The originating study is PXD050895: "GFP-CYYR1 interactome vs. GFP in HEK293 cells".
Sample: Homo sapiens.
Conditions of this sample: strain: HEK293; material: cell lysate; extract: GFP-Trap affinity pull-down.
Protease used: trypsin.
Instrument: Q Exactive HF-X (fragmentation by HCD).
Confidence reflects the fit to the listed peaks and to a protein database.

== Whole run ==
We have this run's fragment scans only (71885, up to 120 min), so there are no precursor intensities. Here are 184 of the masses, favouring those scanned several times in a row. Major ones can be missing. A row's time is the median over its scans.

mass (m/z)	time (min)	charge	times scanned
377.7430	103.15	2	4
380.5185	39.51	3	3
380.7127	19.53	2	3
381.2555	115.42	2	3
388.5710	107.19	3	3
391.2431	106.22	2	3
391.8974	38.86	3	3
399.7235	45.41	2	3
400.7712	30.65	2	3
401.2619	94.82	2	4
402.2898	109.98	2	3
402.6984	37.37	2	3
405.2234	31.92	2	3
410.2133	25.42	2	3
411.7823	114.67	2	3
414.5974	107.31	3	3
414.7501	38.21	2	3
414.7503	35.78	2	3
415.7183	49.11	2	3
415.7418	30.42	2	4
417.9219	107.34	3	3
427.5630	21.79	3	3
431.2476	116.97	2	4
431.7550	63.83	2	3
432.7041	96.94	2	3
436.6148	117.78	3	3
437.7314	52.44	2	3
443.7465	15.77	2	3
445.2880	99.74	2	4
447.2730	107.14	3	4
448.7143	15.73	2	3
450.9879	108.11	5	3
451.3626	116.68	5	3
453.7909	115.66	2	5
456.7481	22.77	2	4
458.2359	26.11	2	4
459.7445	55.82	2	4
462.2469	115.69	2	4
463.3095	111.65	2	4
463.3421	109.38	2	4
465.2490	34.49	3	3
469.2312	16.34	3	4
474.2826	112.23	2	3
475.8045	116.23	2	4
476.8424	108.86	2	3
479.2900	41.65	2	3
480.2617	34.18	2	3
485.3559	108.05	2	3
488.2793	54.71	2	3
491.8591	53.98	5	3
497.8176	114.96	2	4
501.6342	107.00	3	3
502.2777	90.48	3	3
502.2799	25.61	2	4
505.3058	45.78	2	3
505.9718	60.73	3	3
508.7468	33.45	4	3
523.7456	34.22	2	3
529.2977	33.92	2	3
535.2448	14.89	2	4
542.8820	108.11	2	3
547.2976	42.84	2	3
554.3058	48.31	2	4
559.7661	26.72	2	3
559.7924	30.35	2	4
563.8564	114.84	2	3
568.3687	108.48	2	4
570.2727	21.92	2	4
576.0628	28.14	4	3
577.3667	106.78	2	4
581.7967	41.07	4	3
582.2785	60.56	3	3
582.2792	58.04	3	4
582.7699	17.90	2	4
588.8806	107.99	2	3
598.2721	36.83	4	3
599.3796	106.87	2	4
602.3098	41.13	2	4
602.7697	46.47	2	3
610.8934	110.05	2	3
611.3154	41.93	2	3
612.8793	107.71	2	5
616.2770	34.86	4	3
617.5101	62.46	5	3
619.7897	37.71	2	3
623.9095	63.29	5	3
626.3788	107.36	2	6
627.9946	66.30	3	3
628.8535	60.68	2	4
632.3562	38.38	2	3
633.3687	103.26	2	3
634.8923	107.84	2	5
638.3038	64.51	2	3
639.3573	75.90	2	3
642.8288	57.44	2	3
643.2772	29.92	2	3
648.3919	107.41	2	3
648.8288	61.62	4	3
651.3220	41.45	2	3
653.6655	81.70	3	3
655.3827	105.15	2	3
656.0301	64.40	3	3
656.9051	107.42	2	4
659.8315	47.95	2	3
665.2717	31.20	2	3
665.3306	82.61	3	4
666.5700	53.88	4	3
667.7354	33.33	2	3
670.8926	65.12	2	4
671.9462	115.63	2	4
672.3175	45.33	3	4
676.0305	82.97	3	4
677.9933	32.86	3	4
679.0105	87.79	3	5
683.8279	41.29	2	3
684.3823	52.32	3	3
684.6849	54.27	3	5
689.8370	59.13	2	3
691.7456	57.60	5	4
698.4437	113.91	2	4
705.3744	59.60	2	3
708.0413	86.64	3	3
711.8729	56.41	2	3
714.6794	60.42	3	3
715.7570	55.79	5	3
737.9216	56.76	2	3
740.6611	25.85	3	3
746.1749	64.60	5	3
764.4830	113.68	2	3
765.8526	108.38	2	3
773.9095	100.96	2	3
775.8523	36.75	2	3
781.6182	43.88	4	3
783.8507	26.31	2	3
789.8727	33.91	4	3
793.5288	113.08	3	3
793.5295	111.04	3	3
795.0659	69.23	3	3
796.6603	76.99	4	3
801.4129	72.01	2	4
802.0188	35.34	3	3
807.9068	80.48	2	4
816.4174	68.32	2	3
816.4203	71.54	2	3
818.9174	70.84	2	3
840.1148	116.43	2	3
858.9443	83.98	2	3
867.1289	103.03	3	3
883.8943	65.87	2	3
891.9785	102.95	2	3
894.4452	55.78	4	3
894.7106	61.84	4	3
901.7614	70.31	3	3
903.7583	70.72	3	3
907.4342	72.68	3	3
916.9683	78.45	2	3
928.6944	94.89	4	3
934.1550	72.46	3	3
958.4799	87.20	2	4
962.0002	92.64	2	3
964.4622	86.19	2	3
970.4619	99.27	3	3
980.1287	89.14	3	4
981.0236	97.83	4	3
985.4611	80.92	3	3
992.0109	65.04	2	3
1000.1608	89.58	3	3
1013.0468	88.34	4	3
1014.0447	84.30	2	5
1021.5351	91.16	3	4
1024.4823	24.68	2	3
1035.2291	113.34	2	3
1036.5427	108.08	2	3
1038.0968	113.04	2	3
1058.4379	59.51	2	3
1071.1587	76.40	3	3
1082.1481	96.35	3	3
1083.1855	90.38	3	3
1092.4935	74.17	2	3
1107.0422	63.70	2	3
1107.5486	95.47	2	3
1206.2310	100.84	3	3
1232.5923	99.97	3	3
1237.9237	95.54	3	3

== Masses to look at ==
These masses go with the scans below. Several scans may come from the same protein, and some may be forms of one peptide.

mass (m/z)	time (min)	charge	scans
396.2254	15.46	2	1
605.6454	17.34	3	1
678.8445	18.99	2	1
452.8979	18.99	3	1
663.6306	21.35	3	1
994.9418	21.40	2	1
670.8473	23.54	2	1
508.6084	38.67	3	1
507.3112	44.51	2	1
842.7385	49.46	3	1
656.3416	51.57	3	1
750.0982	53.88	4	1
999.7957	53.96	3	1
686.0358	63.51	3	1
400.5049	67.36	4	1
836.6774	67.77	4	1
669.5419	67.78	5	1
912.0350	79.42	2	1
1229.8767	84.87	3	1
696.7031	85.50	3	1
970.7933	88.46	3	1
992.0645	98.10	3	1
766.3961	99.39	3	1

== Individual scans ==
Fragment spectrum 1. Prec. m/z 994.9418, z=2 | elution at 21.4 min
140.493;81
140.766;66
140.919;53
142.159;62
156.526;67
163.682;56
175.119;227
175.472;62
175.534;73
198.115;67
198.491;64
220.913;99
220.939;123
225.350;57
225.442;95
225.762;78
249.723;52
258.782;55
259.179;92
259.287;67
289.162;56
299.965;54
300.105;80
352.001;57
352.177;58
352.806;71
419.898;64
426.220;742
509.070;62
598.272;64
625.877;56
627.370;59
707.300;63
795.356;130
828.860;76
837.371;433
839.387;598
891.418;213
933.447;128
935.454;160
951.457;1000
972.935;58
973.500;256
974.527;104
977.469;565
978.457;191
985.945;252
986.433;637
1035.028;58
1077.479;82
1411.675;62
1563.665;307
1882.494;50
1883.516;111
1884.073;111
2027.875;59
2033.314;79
Peak identities: y1 = 175.12, y2 = 289.16, y3 = 426.22, y5 = 598.27, b6 = 707.30, y14-17^2+ = 828.86, y14^2+ = 837.37, precursor-18^2+ = 985.95, precursor-17^2+ = 986.43, y9-17 = 1077.48, b14 = 1563.67
Ranked matches:
  SLDNNYSTPNERGDHNR (good, 90%)
From: Catenin delta-1 (CTNND1, O60716)

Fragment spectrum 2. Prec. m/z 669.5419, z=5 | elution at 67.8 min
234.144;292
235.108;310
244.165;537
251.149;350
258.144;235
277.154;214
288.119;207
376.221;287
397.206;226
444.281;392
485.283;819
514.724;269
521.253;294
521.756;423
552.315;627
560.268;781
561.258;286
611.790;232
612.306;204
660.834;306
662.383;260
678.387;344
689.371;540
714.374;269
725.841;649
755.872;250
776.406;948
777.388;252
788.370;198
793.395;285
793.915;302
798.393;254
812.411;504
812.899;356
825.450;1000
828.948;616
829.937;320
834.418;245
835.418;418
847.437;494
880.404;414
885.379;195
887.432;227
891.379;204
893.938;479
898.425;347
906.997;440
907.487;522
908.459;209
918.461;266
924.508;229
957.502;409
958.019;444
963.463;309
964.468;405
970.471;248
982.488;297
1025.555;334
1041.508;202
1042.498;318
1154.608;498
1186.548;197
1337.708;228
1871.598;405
Peak identities: b3 = 288.12, y4 = 444.28, y10^2+ = 552.32, y6 = 678.39, b7 = 788.37, y15^2+ = 828.95, b16-18^2+ = 835.42, b8 = 887.43, y17^2+ = 907.00, y18^2+ = 957.50, b11 = 1186.55, y12 = 1337.71
Ranked matches:
  SEATWGRVPSDPFTGVAFTPHSQPLPHPSLK (good, 90%)
From: RING finger protein 37 (UBOX5, O94941)

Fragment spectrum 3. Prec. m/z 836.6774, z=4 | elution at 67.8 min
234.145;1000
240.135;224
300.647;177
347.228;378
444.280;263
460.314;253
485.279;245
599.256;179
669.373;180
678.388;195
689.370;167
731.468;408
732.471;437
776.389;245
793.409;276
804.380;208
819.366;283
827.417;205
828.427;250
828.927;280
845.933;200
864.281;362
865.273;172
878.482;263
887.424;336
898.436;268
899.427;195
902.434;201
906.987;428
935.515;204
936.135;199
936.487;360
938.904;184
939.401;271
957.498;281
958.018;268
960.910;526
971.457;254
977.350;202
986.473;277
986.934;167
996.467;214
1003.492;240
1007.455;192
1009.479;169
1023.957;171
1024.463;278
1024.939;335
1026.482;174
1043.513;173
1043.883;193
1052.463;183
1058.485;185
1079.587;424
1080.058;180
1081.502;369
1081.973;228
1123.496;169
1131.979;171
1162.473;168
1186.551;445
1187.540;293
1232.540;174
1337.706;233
The same neutral mass as scan 2, at another charge and at about the same time. The peaks in common include scan 2's b8, b11, y4, y6, y12, y17^2+ and y18^2+.
Peak identities: y3 = 347.23, y4 = 444.28, y12^2+ = 669.37, y6 = 678.39, y16^2+ = 878.48, b8 = 887.42, y17^2+ = 906.99, y18^2+ = 957.50, b20-18^2+ = 1043.51, y20^2+ = 1079.59, b11 = 1186.55, y12 = 1337.71
Ranked matches:
  SEATWGRVPSDPFTGVAFTPHSQPLPHPSLK (good, 90%)
From: RING finger protein 37 (UBOX5, O94941)

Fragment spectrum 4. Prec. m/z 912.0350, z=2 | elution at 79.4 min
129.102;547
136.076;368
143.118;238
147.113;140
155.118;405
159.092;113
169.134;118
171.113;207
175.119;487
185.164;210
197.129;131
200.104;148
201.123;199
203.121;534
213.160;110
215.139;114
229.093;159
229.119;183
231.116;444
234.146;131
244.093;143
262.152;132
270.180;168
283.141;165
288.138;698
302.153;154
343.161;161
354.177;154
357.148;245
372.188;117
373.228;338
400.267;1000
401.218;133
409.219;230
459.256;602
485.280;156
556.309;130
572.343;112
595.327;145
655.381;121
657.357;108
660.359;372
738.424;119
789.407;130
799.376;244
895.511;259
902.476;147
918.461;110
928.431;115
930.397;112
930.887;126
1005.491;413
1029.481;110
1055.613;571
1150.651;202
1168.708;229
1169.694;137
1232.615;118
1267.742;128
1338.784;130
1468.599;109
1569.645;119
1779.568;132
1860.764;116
Peak identities: y1-18 = 129.10, y1 = 147.11, b2 = 200.10, b3-18 = 283.14, b4-18 = 354.18, b4 = 372.19, y4 = 459.26, b5 = 485.28, b6 = 556.31, y5 = 572.34, b7 = 655.38, y10 = 1055.61, y11 = 1168.71, y12 = 1267.74, y13 = 1338.78
Ranked matches:
  AQTALAVIPSSIVLPSQK (firm, 99%)
From: RING finger protein 37 (UBOX5, O94941)

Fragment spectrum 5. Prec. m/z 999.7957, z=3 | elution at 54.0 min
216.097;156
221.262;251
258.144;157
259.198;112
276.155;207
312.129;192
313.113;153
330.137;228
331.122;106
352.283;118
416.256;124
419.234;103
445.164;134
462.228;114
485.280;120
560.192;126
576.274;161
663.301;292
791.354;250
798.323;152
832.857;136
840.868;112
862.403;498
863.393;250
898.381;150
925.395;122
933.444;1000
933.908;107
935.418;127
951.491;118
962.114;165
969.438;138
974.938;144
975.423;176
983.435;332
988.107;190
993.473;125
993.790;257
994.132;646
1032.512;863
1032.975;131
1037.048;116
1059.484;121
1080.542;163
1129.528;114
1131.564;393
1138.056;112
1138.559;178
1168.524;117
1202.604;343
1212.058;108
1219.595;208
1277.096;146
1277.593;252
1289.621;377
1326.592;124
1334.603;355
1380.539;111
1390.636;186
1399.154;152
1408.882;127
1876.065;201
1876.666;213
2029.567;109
Peak identities: int(SQ) = 216.10, y2-18 = 258.14, y2 = 276.16, b3-18 = 312.13, b3-17 = 313.11, b3 = 330.14, int(SQD) = 331.12, b4 = 445.16, y3 = 462.23, b5 = 560.19, y4 = 576.27, y5 = 663.30, y6 = 791.35, b13^2+ = 798.32, y7 = 862.40, b15^2+ = 898.38, b16-17^2+ = 925.40, y8 = 933.44, b16^2+ = 933.91, y17^2+ = 951.49, b17-17^2+ = 974.94, b17^2+ = 983.44, precursor-18^3+ = 993.79, precursor-17^3+ = 994.13, y9 = 1032.51, b18^2+ = 1032.98, b19-18^2+ = 1059.48, y19^2+ = 1080.54, y20-17^2+ = 1129.53, y10 = 1131.56, y20^2+ = 1138.06, y20^2+ iso1 = 1138.56, y11 = 1202.60, y21^2+ = 1219.60, y22^2+ = 1277.10, y22^2+ iso1 = 1277.59, y12 = 1289.62, y23^2+ = 1334.60, b11 = 1380.54
Ranked matches:
  NSQDDYDEERKTNLSAVVAAQSNWEK (firm, 99%)
From: Signal recognition particle subunit SRP72 (SRP72, O76094)

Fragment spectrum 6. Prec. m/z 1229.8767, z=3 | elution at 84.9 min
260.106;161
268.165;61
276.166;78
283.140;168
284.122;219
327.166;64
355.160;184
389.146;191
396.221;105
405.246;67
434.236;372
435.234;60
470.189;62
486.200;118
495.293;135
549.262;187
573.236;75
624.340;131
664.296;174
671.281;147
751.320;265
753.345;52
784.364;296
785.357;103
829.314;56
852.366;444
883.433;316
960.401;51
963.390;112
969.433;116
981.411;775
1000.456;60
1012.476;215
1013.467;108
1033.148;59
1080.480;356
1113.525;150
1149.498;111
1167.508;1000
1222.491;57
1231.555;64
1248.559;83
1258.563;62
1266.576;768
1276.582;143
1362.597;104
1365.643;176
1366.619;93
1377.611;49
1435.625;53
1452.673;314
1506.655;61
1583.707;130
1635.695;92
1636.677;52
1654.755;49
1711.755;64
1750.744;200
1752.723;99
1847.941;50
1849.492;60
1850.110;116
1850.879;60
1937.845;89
Peak identities: b2 = 260.11, y2 = 276.17, int(PGQ) = 283.14, int(EPG) = 284.12, int(QEP) = 355.16, b3 = 389.15, int(PGQI) = 396.22, y4 = 434.24, b4 = 486.20, int(PGQIV) = 495.29, y5 = 549.26, int(PEGAMS) = 573.24, y6 = 664.30, b6 = 671.28, y7 = 751.32, b7 = 784.36, y8 = 852.37, b8 = 883.43, y9-18 = 963.39, y19^2+ = 969.43, y9 = 981.41, b9 = 1012.48, y10 = 1080.48, b10 = 1113.53, y11-18 = 1149.50, y11 = 1167.51, y12-18 = 1248.56, b11-18 = 1258.56, y12 = 1266.58, b11 = 1276.58, y13 = 1365.64, y14 = 1452.67, b13 = 1506.66, y15 = 1583.71, b14 = 1635.70, y16 = 1654.76, y17 = 1711.76, b15 = 1750.74, y19 = 1937.85
Ranked matches:
  MQEPGQIVETYTEEDPEGAMSVVSVETSDDGTTR (firm, 99%)
From: Catenin delta-1 (CTNND1, O60716)

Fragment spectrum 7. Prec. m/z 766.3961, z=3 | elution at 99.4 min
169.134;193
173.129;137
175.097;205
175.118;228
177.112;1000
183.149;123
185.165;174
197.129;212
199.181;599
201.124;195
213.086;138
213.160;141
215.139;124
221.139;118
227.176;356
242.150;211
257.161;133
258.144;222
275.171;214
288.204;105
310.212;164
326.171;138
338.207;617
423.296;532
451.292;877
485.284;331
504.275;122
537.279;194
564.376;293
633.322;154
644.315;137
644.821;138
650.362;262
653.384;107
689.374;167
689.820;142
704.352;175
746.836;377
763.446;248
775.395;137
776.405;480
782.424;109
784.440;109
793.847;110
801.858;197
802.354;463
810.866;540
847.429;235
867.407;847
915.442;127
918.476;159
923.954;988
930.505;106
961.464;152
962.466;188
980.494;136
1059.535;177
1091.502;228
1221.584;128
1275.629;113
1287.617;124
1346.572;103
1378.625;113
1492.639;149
Peak identities: a2 = 197.13, int(LL-28) = 199.18, int(LL) = 227.18, int(LQ) = 242.15, y2-18 = 257.16, y2-17 = 258.14, y2 = 275.17, a3 = 310.21, b3 = 338.21, a4 = 423.30, b4 = 451.29, b5 = 564.38, y12^2+ = 689.82, y13^2+ = 746.84, y14-18^2+ = 801.86, y14-17^2+ = 802.35, y14^2+ = 810.87, y15^2+ = 867.41, y16-17^2+ = 915.44, y16^2+ = 923.95, y8 = 930.51, y17^2+ = 980.49, y9 = 1059.54, y11 = 1275.63, y12 = 1378.63
Ranked matches:
  (pyro)-QLLILLQNCTDEGEREAIQK (firm, 99%)
From: Ribonuclease P/MRP protein subunit POP5 (POP5, Q969H6)

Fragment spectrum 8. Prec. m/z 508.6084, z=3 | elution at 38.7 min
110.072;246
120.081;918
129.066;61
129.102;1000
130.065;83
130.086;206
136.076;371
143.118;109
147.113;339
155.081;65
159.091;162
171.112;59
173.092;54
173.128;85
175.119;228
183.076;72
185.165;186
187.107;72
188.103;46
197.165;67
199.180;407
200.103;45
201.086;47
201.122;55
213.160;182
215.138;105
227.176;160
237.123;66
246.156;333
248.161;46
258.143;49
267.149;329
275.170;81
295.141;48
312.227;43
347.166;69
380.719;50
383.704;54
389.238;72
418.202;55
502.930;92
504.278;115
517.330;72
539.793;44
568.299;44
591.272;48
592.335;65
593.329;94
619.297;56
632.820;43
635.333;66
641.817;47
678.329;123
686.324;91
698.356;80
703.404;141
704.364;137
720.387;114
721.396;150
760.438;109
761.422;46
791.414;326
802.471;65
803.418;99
Peak identities: y1-18 = 129.10, y1-17 = 130.09, immonium Y = 136.08, y1 = 147.11, immonium W = 159.09, y2-18 = 258.14, y6^2+ = 380.72, y3 = 389.24, precursor-17^3+ = 502.93, y4 = 517.33, b9^2+ = 568.30, y10-18^2+ = 632.82, b5 = 635.33, y10^2+ = 641.82, y11^2+ = 698.36, y5 = 703.40, y6 = 760.44
Ranked matches:
  KLETYEGWKLEK (firm, 99%)
From: Secretion-regulating guanine nucleotide exchange factor (SERGEF, Q9UGK8)

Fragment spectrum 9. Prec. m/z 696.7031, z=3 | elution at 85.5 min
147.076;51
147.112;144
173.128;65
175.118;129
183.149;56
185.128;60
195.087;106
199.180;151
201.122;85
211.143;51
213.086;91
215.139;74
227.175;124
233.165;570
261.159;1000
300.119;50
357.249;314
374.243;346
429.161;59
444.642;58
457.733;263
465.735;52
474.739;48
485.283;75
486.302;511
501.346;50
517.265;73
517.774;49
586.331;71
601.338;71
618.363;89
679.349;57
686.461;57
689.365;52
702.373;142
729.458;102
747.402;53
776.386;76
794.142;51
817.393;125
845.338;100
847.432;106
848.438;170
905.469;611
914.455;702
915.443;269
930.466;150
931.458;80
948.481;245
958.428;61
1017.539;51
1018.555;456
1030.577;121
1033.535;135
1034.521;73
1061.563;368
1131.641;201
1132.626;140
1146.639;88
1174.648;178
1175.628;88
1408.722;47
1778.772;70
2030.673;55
Peak identities: y1 = 175.12, int(PDTD) = 429.16, y8^2+ = 457.73, b8-18^2+ = 465.74, b8^2+ = 474.74, y4 = 486.30, y5 = 601.34, y6 = 702.37, y7 = 817.39, b7 = 847.43, y8 = 914.46, b8-18 = 930.47, b8-17 = 931.46, b8 = 948.48, b9 = 1061.56, b10 = 1174.65
Ranked matches:
  DVLRESFTLLPDTDPLTR (firm, 99%)
From: Junction-mediating and -regulatory protein (JMY, Q8N9B5)
Probably co-isolated: LFILGTEGGFPLK (2+, m/z 696.40): y1 = 147.11, b2 = 261.16, y3 = 357.25, b3 = 374.24, y6 = 618.36, y7 = 747.40, y9 = 905.47, y10 = 1018.56, y11 = 1131.64

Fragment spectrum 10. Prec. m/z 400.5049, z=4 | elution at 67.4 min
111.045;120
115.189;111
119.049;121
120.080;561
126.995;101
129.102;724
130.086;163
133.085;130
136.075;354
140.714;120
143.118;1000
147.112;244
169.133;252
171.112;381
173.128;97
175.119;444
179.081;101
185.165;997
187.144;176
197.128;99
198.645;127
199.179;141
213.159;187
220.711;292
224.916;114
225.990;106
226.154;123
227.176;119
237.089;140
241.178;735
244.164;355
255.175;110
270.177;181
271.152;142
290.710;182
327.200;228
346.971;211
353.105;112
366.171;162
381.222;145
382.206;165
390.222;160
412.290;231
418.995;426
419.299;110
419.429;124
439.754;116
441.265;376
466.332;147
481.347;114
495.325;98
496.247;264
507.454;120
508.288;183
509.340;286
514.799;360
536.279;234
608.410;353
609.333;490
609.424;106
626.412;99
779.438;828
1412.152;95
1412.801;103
Peak identities: y1-18 = 129.10, y1-17 = 130.09, y1 = 147.11, y2-18 = 226.15, y2 = 244.16, b5^2+ = 255.18, y3 = 381.22, y7^2+ = 390.22, b4 = 412.29, y8^2+ = 439.75, a5 = 481.35, y4 = 496.25, b5 = 509.34, b6 = 608.41, y5 = 609.33, y7 = 779.44
Ranked matches:
  LKGIPVLVGLLDHPK (firm, 99%)
From: Catenin delta-1 (CTNND1, O60716)

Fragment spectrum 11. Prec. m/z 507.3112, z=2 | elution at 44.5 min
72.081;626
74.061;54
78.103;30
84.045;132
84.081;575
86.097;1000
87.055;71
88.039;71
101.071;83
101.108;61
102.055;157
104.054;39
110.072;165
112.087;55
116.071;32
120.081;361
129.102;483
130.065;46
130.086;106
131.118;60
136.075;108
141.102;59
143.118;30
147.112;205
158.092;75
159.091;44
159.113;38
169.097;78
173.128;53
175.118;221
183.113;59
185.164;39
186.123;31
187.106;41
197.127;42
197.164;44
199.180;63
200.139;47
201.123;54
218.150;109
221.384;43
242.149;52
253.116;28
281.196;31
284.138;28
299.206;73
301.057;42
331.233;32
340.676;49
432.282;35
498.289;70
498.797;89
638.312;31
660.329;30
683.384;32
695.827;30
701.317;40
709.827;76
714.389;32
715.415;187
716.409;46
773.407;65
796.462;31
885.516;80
Peak identities: immonium T = 74.06, immonium K-17 = 84.08, immonium L/I = 86.10, a1 = 101.11, y1-18 = 129.10, y1-17 = 130.09, y1 = 147.11, immonium W = 159.09, b2-17 = 169.10, b2 = 186.12, y2-18 = 200.14, y2-17 = 201.12, y2 = 218.15, b3-18 = 281.20, b3 = 299.21, y3 = 331.23, y4 = 432.28, precursor-17^2+ = 498.80, b6 = 683.38, y6 = 715.42, b7 = 796.46, y8 = 885.52
Ranked matches:
  KGLPWTLAK (firm, 99%)
From: Oxaloacetate tautomerase FAHD1, mitochondrial (FAHD1, Q6P587)

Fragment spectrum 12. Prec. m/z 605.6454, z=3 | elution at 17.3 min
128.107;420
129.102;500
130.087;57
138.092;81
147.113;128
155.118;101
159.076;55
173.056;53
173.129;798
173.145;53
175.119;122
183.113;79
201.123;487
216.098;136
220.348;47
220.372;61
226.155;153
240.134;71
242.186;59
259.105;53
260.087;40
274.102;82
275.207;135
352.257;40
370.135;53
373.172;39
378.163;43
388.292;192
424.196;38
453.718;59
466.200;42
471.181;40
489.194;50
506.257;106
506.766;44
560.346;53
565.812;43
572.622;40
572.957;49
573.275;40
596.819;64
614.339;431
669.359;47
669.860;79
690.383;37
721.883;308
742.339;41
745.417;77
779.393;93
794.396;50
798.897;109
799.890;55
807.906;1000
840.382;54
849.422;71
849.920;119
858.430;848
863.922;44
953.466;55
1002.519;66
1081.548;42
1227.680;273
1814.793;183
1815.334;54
Peak identities: y1-18 = 129.10, y1-17 = 130.09, y1 = 147.11, int(TG) = 159.08, int(GD) = 173.06, a2 = 173.13, b2-18 = 183.11, b2 = 201.12, int(SQ) = 216.10, int(PK) = 226.16, b3-18 = 240.13, int(LK) = 242.19, int(GDS) = 260.09, int(TGD) = 274.10, y2 = 275.21, b4 = 373.17, y3 = 388.29, y5 = 560.35, y10^2+ = 565.81, y16^3+ = 572.62, y16^3+ iso1 = 572.96, y11^2+ = 614.34, y12-18^2+ = 669.36, y12-17^2+ = 669.86, y13^2+ = 721.88, y7 = 745.42, y14^2+ = 779.39, y15-18^2+ = 798.90, y15^2+ = 807.91, y16-18^2+ = 849.42, y16-17^2+ = 849.92, y16^2+ = 858.43, y9 = 1002.52, y11 = 1227.68
Ranked matches:
  VTGDSQPKEQGQGDLKK (firm, 99%)
From: Signal recognition particle subunit SRP72 (SRP72, O76094)

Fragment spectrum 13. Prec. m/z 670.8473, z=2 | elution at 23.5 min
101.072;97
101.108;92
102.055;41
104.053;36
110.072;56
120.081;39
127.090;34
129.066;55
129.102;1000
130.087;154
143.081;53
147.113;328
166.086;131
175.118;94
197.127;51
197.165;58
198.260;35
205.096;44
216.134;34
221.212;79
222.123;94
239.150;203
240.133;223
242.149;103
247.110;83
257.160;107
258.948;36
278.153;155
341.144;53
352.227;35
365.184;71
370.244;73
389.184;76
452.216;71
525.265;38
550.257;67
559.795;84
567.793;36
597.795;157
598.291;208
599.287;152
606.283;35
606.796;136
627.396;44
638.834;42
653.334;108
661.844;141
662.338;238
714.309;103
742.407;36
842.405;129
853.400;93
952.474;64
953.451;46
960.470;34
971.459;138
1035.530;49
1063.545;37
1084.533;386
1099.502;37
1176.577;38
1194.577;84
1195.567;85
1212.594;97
Peak identities: immonium Q = 101.07, a1 = 101.11, immonium E = 102.06, immonium M = 104.05, immonium F = 120.08, y1-18 = 129.10, y1-17 = 130.09, y1 = 147.11, b2-18 = 239.15, b2-17 = 240.13, int(QL) = 242.15, b2 = 257.16, y2 = 278.15, y3 = 365.18, b3 = 370.24, y4 = 452.22, b10^2+ = 597.80, y10-17^2+ = 598.29, y5 = 599.29, y10^2+ = 606.80, precursor-18^2+ = 661.84, precursor-17^2+ = 662.34, y6 = 714.31, b6 = 742.41, y7 = 842.41, y8-18 = 953.45, y8 = 971.46, b9 = 1063.55, y9 = 1084.53, b10-18 = 1176.58, b10 = 1194.58, y10-17 = 1195.57, y10 = 1212.59
Ranked matches:
  KQLEKDFSSMK (firm, 99%)
From: Large ribosomal subunit protein uL3 (RPL3, P39023)

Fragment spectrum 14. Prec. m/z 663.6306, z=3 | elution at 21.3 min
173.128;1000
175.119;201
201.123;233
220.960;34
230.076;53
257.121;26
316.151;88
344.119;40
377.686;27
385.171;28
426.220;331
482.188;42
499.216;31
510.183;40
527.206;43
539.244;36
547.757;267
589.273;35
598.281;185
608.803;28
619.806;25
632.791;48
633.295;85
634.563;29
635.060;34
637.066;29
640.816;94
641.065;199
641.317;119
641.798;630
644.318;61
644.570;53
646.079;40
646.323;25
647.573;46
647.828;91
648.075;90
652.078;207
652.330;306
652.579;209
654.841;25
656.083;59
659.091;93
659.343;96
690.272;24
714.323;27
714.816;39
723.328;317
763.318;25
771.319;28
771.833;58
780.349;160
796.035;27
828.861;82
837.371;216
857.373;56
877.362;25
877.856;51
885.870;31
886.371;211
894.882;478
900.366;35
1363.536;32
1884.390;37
The same neutral mass as scan 1, in a different charge state and at about the same time. Shared peaks include that scan's y1, y3 and y14^2+.
Peak identities: a2 = 173.13, y1 = 175.12, b2 = 201.12, int(DN) = 230.08, b3 = 316.15, int(DNN) = 344.12, y6^2+ = 377.69, y3 = 426.22, b5-17 = 527.21, y9-17^2+ = 539.24, y9^2+ = 547.76, y10-18^2+ = 589.27, y10^2+ = 598.28, y11-18^2+ = 632.79, y11^2+ = 641.80, b6-17 = 690.27, y12-18^2+ = 714.32, y12-17^2+ = 714.82, y12^2+ = 723.33, y13-17^2+ = 771.83, y13^2+ = 780.35, y14-17^2+ = 828.86, y14^2+ = 837.37, b8-18 = 877.36, y15-17^2+ = 886.37, y15^2+ = 894.88
Ranked matches:
  SLDNNYSTPNERGDHNR (firm, 99%)
From: Catenin delta-1 (CTNND1, O60716)

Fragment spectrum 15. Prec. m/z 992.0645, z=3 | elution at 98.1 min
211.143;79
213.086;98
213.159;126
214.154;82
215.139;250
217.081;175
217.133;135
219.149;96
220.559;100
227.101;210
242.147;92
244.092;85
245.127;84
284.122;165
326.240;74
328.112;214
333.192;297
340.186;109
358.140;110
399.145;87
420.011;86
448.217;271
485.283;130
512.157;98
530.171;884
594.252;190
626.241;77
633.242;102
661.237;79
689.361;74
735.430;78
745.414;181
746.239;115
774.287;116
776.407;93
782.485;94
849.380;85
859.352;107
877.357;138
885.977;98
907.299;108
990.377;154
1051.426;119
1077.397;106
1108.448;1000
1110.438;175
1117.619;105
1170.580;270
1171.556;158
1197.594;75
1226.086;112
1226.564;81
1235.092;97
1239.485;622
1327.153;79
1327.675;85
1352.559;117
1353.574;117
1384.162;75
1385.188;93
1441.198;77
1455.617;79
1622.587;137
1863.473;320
Peak identities: b2 = 217.08, int(GPE) = 284.12, int(PDD) = 328.11, y2 = 333.19, int(PEI) = 340.19, y3 = 448.22, int(PDDSD) = 530.17, int(PFSFD) = 594.25, y5 = 689.36, b7 = 746.24, y7 = 849.38, b9 = 990.38, b10 = 1077.40, y11 = 1239.49, y12 = 1352.56, y12 iso1 = 1353.57, b15 = 1622.59
Ranked matches:
  SEPDDSDPFSFDGPEIM(ox)GCT(-h2o)GCQIDWK (speculative, 35%)
From: Nucleosome assembly protein 1-like 1 (NAP1L1, P55209), if the peptide is right

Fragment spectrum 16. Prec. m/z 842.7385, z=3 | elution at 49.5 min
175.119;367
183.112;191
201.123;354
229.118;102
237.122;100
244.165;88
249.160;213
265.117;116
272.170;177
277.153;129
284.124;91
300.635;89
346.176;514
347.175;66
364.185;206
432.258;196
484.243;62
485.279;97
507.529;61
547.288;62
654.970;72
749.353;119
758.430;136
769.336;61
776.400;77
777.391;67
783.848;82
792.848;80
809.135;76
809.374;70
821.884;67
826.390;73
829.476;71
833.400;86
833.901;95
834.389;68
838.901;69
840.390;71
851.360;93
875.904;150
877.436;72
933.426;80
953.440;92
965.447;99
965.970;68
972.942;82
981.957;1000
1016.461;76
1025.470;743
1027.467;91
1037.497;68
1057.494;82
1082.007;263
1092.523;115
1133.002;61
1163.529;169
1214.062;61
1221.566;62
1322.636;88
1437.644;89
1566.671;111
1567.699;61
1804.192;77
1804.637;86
Peak identities: y1 = 175.12, b2-18 = 183.11, b2 = 201.12, int(TY-28) = 237.12, int(YL-28) = 249.16, int(TY) = 265.12, int(YL) = 277.15, int(PDA) = 284.12, b3-18 = 346.18, b3 = 364.19, y3 = 432.26, y4 = 547.29, y6 = 749.35, y13^2+ = 783.85, y14^2+ = 840.39, y15^2+ = 875.90, y7 = 877.44, y16^2+ = 933.43, y17-18^2+ = 972.94, y17^2+ = 981.96, y18-18^2+ = 1016.46, y18^2+ = 1025.47, y19^2+ = 1082.01, y9 = 1092.52, y20^2+ = 1163.53, y21^2+ = 1214.06, y10 = 1221.57, y11 = 1322.64, y12 = 1437.64, y13 = 1566.67
Ranked matches:
  VTYLSPDAIEDTESQKAMDKER (firm, 99%)
From: Secretion-regulating guanine nucleotide exchange factor (SERGEF, Q9UGK8)

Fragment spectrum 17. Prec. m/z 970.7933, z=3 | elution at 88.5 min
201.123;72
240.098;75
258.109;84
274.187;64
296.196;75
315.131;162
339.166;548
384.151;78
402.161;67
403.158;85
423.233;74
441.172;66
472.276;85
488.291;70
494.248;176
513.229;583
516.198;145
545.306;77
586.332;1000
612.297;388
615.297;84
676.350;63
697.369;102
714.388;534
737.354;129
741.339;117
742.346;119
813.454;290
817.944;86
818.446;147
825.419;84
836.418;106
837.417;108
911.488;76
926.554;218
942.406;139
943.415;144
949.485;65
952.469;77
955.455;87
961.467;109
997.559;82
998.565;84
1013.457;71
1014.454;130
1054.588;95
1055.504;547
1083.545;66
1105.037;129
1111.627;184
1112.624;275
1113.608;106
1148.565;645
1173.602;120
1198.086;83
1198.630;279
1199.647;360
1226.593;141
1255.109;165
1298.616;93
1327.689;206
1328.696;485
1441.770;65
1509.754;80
Peak identities: b3-18 = 240.10, b3 = 258.11, b4 = 315.13, b5-18 = 384.15, b5 = 402.16, int(WSE) = 403.16, y3 = 423.23, b6-18 = 441.17, b7 = 516.20, y18^2+ = 1055.50, y19^2+ = 1105.04, y20^2+ = 1148.57, y21^2+ = 1198.09, y22^2+ = 1226.59, y23^2+ = 1255.11, y24^2+ = 1298.62
Ranked matches:
  (ac)-ASGGSGGVSVPALWSEVNRYGQNGDFTR (good, 90%)
From: Signal recognition particle subunit SRP72 (SRP72, O76094)

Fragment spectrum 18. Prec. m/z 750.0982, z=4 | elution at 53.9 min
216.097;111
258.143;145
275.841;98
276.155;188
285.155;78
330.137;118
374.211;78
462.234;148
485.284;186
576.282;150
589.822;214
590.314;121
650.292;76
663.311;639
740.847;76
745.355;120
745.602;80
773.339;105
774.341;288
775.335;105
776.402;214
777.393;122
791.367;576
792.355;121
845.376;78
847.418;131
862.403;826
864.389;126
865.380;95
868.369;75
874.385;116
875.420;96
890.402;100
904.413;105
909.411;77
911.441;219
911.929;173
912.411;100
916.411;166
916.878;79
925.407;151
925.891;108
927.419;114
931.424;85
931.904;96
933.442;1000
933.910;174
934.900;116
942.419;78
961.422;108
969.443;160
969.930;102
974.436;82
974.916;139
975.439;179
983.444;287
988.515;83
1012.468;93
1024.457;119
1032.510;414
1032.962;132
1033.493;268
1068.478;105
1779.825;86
Same neutral mass as scan 5, in a different charge state and at about the same time. Shared peaks include that scan's y2, y3, y4, y5, y6, y7, y8 and y9.
Peak identities: int(SQ) = 216.10, y2-18 = 258.14, y2 = 276.16, b3 = 330.14, y3 = 462.23, y4 = 576.28, y5 = 663.31, precursor-18^4+ = 745.60, y6-17 = 774.34, y6 = 791.37, y7-17 = 845.38, y7 = 862.40, y8-17 = 916.41, b16-17^2+ = 925.41, y8 = 933.44, b16^2+ = 933.91, b17-18^2+ = 974.44, b17-17^2+ = 974.92, b17^2+ = 983.44, b18-17^2+ = 1024.46, y9 = 1032.51, b18^2+ = 1032.96, b19^2+ = 1068.48
Ranked matches:
  NSQDDYDEERKTNLSAVVAAQSNWEK (good, 90%)
From: Signal recognition particle subunit SRP72 (SRP72, O76094)

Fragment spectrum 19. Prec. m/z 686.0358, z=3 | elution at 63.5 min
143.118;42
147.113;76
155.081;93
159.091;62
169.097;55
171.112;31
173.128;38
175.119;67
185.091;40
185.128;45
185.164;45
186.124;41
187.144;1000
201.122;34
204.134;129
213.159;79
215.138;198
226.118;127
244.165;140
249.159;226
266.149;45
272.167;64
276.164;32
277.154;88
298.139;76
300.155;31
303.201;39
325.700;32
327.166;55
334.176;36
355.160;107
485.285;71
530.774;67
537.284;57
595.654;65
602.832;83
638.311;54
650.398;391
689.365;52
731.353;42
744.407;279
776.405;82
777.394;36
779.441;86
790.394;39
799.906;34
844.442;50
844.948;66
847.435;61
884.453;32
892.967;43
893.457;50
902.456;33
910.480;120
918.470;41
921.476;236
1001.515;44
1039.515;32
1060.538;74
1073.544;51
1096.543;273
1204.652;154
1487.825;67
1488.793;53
Peak identities: int(LG-28) = 143.12, y1 = 147.11, int(GP) = 155.08, int(PA) = 169.10, int(LG) = 171.11, int(PS) = 185.09, int(LV-28) = 185.16, y2-18 = 186.12, a2 = 187.14, y2 = 204.13, int(LV) = 213.16, b2 = 215.14, int(GPA) = 226.12, a3 = 244.17, int(PAE) = 298.14, y3 = 303.20, int(GPAE) = 355.16, y17^3+ = 595.65, y11^2+ = 602.83, y14^2+ = 744.41, y16^2+ = 844.44, y16^2+ iso1 = 844.95, y17-17^2+ = 884.45, y17^2+ = 892.97, b18-17^2+ = 918.47, y18^2+ = 921.48, y11 = 1204.65
Ranked matches:
  TLGPAEPSVPDKEAFTLVGK (good, 90%)
From: RING finger protein 37 (UBOX5, O94941)
Probably co-isolated: YLGEMEPPALPR (2+, m/z 686.85): y1 = 175.12, b2 = 277.15, b3 = 334.18, y6 = 650.40, y7 = 779.44, y8 = 910.48, y9 = 1039.52, y10 = 1096.54

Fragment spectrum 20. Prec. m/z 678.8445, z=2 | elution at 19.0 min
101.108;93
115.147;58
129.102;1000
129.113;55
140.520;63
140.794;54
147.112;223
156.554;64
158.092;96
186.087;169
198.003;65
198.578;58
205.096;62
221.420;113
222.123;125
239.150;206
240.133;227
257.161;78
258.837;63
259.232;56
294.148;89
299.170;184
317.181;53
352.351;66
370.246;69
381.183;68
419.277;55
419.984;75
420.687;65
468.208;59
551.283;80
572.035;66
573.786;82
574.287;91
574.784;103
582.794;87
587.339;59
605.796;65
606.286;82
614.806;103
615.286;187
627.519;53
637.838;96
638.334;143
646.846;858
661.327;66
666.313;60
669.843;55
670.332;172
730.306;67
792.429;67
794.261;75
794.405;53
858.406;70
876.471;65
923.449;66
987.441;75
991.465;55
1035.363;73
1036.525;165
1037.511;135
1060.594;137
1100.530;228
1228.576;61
Compared with scan 13, the neutral mass is about 15.99 Da heavier. The peaks in common include that scan's b2, b3 and y1. Moved by the same mass, divided by the ion's charge: that scan's b10^2+ to 605.80, y2 to 294.15, y3 to 381.18, y4 to 468.21, y5 to 615.29.
Peak identities: a1 = 101.11, y1-18 = 129.10, y1 = 147.11, b2-18 = 239.15, b2-17 = 240.13, b2 = 257.16, y2 = 294.15, y3-64 = 317.18, b3 = 370.25, y3 = 381.18, y4 = 468.21, y5-64 = 551.28, b10^2+ = 605.80, y10-17^2+ = 606.29, y10^2+ = 614.81, y5 = 615.29, precursor-64^2+ = 646.85, y6-64 = 666.31, precursor-18^2+ = 669.84, precursor-17^2+ = 670.33, y6 = 730.31, y7-64 = 794.41, y7 = 858.41, y8-64 = 923.45, y8 = 987.44, y9-64 = 1036.53, y9 = 1100.53, y10 = 1228.58
Ranked matches:
  KQLEKDFSSM(ox)K (firm, 99%)
From: Large ribosomal subunit protein uL3 (RPL3, P39023)

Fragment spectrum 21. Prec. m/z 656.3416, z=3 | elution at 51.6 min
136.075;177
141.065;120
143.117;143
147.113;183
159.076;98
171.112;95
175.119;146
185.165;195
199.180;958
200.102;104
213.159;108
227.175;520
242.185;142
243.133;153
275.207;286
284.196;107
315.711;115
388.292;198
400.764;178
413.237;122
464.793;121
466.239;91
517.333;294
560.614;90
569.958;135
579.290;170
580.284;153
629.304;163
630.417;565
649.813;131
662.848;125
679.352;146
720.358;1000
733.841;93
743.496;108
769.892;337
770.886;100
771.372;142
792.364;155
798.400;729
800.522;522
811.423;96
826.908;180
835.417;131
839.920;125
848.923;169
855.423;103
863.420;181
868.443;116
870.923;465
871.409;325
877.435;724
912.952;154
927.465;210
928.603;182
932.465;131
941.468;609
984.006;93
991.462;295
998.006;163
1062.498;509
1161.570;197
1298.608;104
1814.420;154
Peak identities: immonium Y = 136.08, y1 = 175.12, a2 = 199.18, int(AGA) = 200.10, b2 = 227.18, y3 = 466.24, y4 = 629.30, y11^2+ = 649.81, y14^2+ = 771.37, y5 = 792.36, y16^2+ = 870.92, y17^2+ = 927.47, precursor^2+ = 984.01, y8 = 991.46, y9 = 1062.50, y10 = 1161.57
Ranked matches:
  ILAQTAAHVAGAAYYYQR (firm, 99%)
From: Cyanocobalamin reductase / alkylcobalamin dealkylase (MMACHC, Q9Y4U1)
Probably co-isolated: IVSRPEELREDDVGTGAGLLEIKK (4+, m/z 656.86): y1 = 147.11, b2 = 213.16, y2 = 275.21, y3 = 388.29, y4 = 517.33, y5 = 630.42, y6 = 743.50, y7 = 800.52, b7 = 811.42

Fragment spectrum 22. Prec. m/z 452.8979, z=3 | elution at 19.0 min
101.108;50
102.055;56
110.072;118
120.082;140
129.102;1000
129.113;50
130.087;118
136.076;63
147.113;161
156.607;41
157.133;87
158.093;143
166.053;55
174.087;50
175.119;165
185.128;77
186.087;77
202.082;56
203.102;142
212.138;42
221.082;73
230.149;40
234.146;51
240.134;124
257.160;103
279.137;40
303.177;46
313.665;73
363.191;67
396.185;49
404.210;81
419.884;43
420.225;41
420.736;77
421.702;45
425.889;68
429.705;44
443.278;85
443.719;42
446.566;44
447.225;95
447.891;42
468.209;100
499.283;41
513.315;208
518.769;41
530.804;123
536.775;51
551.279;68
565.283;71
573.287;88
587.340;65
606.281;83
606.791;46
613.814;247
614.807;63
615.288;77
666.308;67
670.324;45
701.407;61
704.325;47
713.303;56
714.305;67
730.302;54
Same neutral mass as scan 20, in a different charge state and at about the same time. Recurring here: that scan's b2, y1, y4, y5, y6 and y10^2+.
Peak identities: a1 = 101.11, immonium E = 102.06, immonium F = 120.08, y1-18 = 129.10, y1-17 = 130.09, y1 = 147.11, y2-64 = 230.15, b2-17 = 240.13, b2 = 257.16, b6-17^2+ = 363.19, y4-64 = 404.21, y7^2+ = 429.71, precursor-17^3+ = 447.23, y4 = 468.21, b4 = 499.28, y5-64 = 551.28, y10-17^2+ = 606.28, y10^2+ = 614.81, y5 = 615.29, y6-64 = 666.31, y6 = 730.30
Ranked matches:
  KQLEKDFSSM(ox)K (firm, 99%)
From: Large ribosomal subunit protein uL3 (RPL3, P39023)

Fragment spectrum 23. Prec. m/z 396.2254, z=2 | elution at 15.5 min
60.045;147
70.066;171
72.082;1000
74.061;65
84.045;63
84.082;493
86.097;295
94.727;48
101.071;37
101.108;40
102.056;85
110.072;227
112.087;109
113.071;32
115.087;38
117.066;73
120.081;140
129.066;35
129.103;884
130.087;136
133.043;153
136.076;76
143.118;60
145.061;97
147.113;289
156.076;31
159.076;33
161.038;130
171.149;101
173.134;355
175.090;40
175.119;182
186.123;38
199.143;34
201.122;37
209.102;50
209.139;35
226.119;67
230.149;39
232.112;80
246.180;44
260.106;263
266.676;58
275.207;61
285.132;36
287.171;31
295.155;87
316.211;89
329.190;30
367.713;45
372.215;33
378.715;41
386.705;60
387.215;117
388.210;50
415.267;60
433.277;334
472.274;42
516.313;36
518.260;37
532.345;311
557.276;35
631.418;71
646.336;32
Peak identities: immonium V = 72.08, immonium T = 74.06, immonium K-17 = 84.08, immonium K = 101.11, y1-18 = 129.10, y1-17 = 130.09, a2 = 133.04, y1 = 147.11, b2 = 161.04, a3 = 232.11, b3 = 260.11, y5^2+ = 266.68, y2 = 275.21, int(GTK) = 287.17, y6^2+ = 316.21, y7^2+ = 367.71, y4-18 = 415.27, y4 = 433.28, y5 = 532.35, y6 = 631.42
Ranked matches:
  GCVVGTKK (firm, 99%)
From: Large ribosomal subunit protein uL3 (RPL3, P39023)

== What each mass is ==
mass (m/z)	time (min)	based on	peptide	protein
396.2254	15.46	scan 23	GCVVGTKK	RPL3
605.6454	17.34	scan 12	VTGDSQPKEQGQGDLKK	SRP72
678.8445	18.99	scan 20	KQLEKDFSSM(ox)K	RPL3
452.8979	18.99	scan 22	KQLEKDFSSM(ox)K	RPL3
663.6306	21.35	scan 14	SLDNNYSTPNERGDHNR	CTNND1
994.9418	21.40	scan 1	SLDNNYSTPNERGDHNR	CTNND1
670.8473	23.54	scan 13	KQLEKDFSSMK	RPL3
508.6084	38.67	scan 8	KLETYEGWKLEK	SERGEF
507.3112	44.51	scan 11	KGLPWTLAK	FAHD1
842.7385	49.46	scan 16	VTYLSPDAIEDTESQKAMDKER	SERGEF
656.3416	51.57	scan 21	ILAQTAAHVAGAAYYYQR	MMACHC
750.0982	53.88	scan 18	NSQDDYDEERKTNLSAVVAAQSNWEK	SRP72
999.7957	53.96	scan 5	NSQDDYDEERKTNLSAVVAAQSNWEK	SRP72
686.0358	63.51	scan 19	TLGPAEPSVPDKEAFTLVGK	UBOX5
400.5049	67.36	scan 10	LKGIPVLVGLLDHPK	CTNND1
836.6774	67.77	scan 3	SEATWGRVPSDPFTGVAFTPHSQPLPHPSLK	UBOX5
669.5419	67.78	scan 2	SEATWGRVPSDPFTGVAFTPHSQPLPHPSLK	UBOX5
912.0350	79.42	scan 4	AQTALAVIPSSIVLPSQK	UBOX5
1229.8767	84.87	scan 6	MQEPGQIVETYTEEDPEGAMSVVSVETSDDGTTR	CTNND1
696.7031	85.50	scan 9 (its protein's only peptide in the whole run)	DVLRESFTLLPDTDPLTR	JMY (rests on one peptide)
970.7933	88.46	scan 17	(ac)-ASGGSGGVSVPALWSEVNRYGQNGDFTR	SRP72
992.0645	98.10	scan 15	SEPDDSDPFSFDGPEIM(ox)GCT(-h2o)GCQIDWK (only a guess)	NAP1L1, if the peptide is right
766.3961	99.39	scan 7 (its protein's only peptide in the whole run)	(pyro)-QLLILLQNCTDEGEREAIQK	POP5 (rests on one peptide)

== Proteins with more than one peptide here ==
- Scans 1, 6, 10 and 14: 3 peptides of Catenin delta-1 (CTNND1, O60716). These scans cover residues 102-135, 407-421 and 899-915 of its 968 residues.
- Scans 2, 3, 4 and 19: 3 peptides of RING finger protein 37 (UBOX5, O94941). These scans cover residues 101-120, 295-325 and 346-363 of its 541 residues.
- Scans 5, 12, 17 and 18: 3 peptides of Signal recognition particle subunit SRP72 (SRP72, O76094). These scans cover residues 2-29, 138-163 and 537-553 of its 671 residues.
- Scans 8 and 16: 2 peptides of Secretion-regulating guanine nucleotide exchange factor (SERGEF, Q9UGK8). These scans cover residues 300-311 and 414-435 of its 458 residues.
- Scans 13, 20, 22 and 23: 2 peptides of Large ribosomal subunit protein uL3 (RPL3, P39023). These scans cover residues 144-154 and 335-342 of its 403 residues.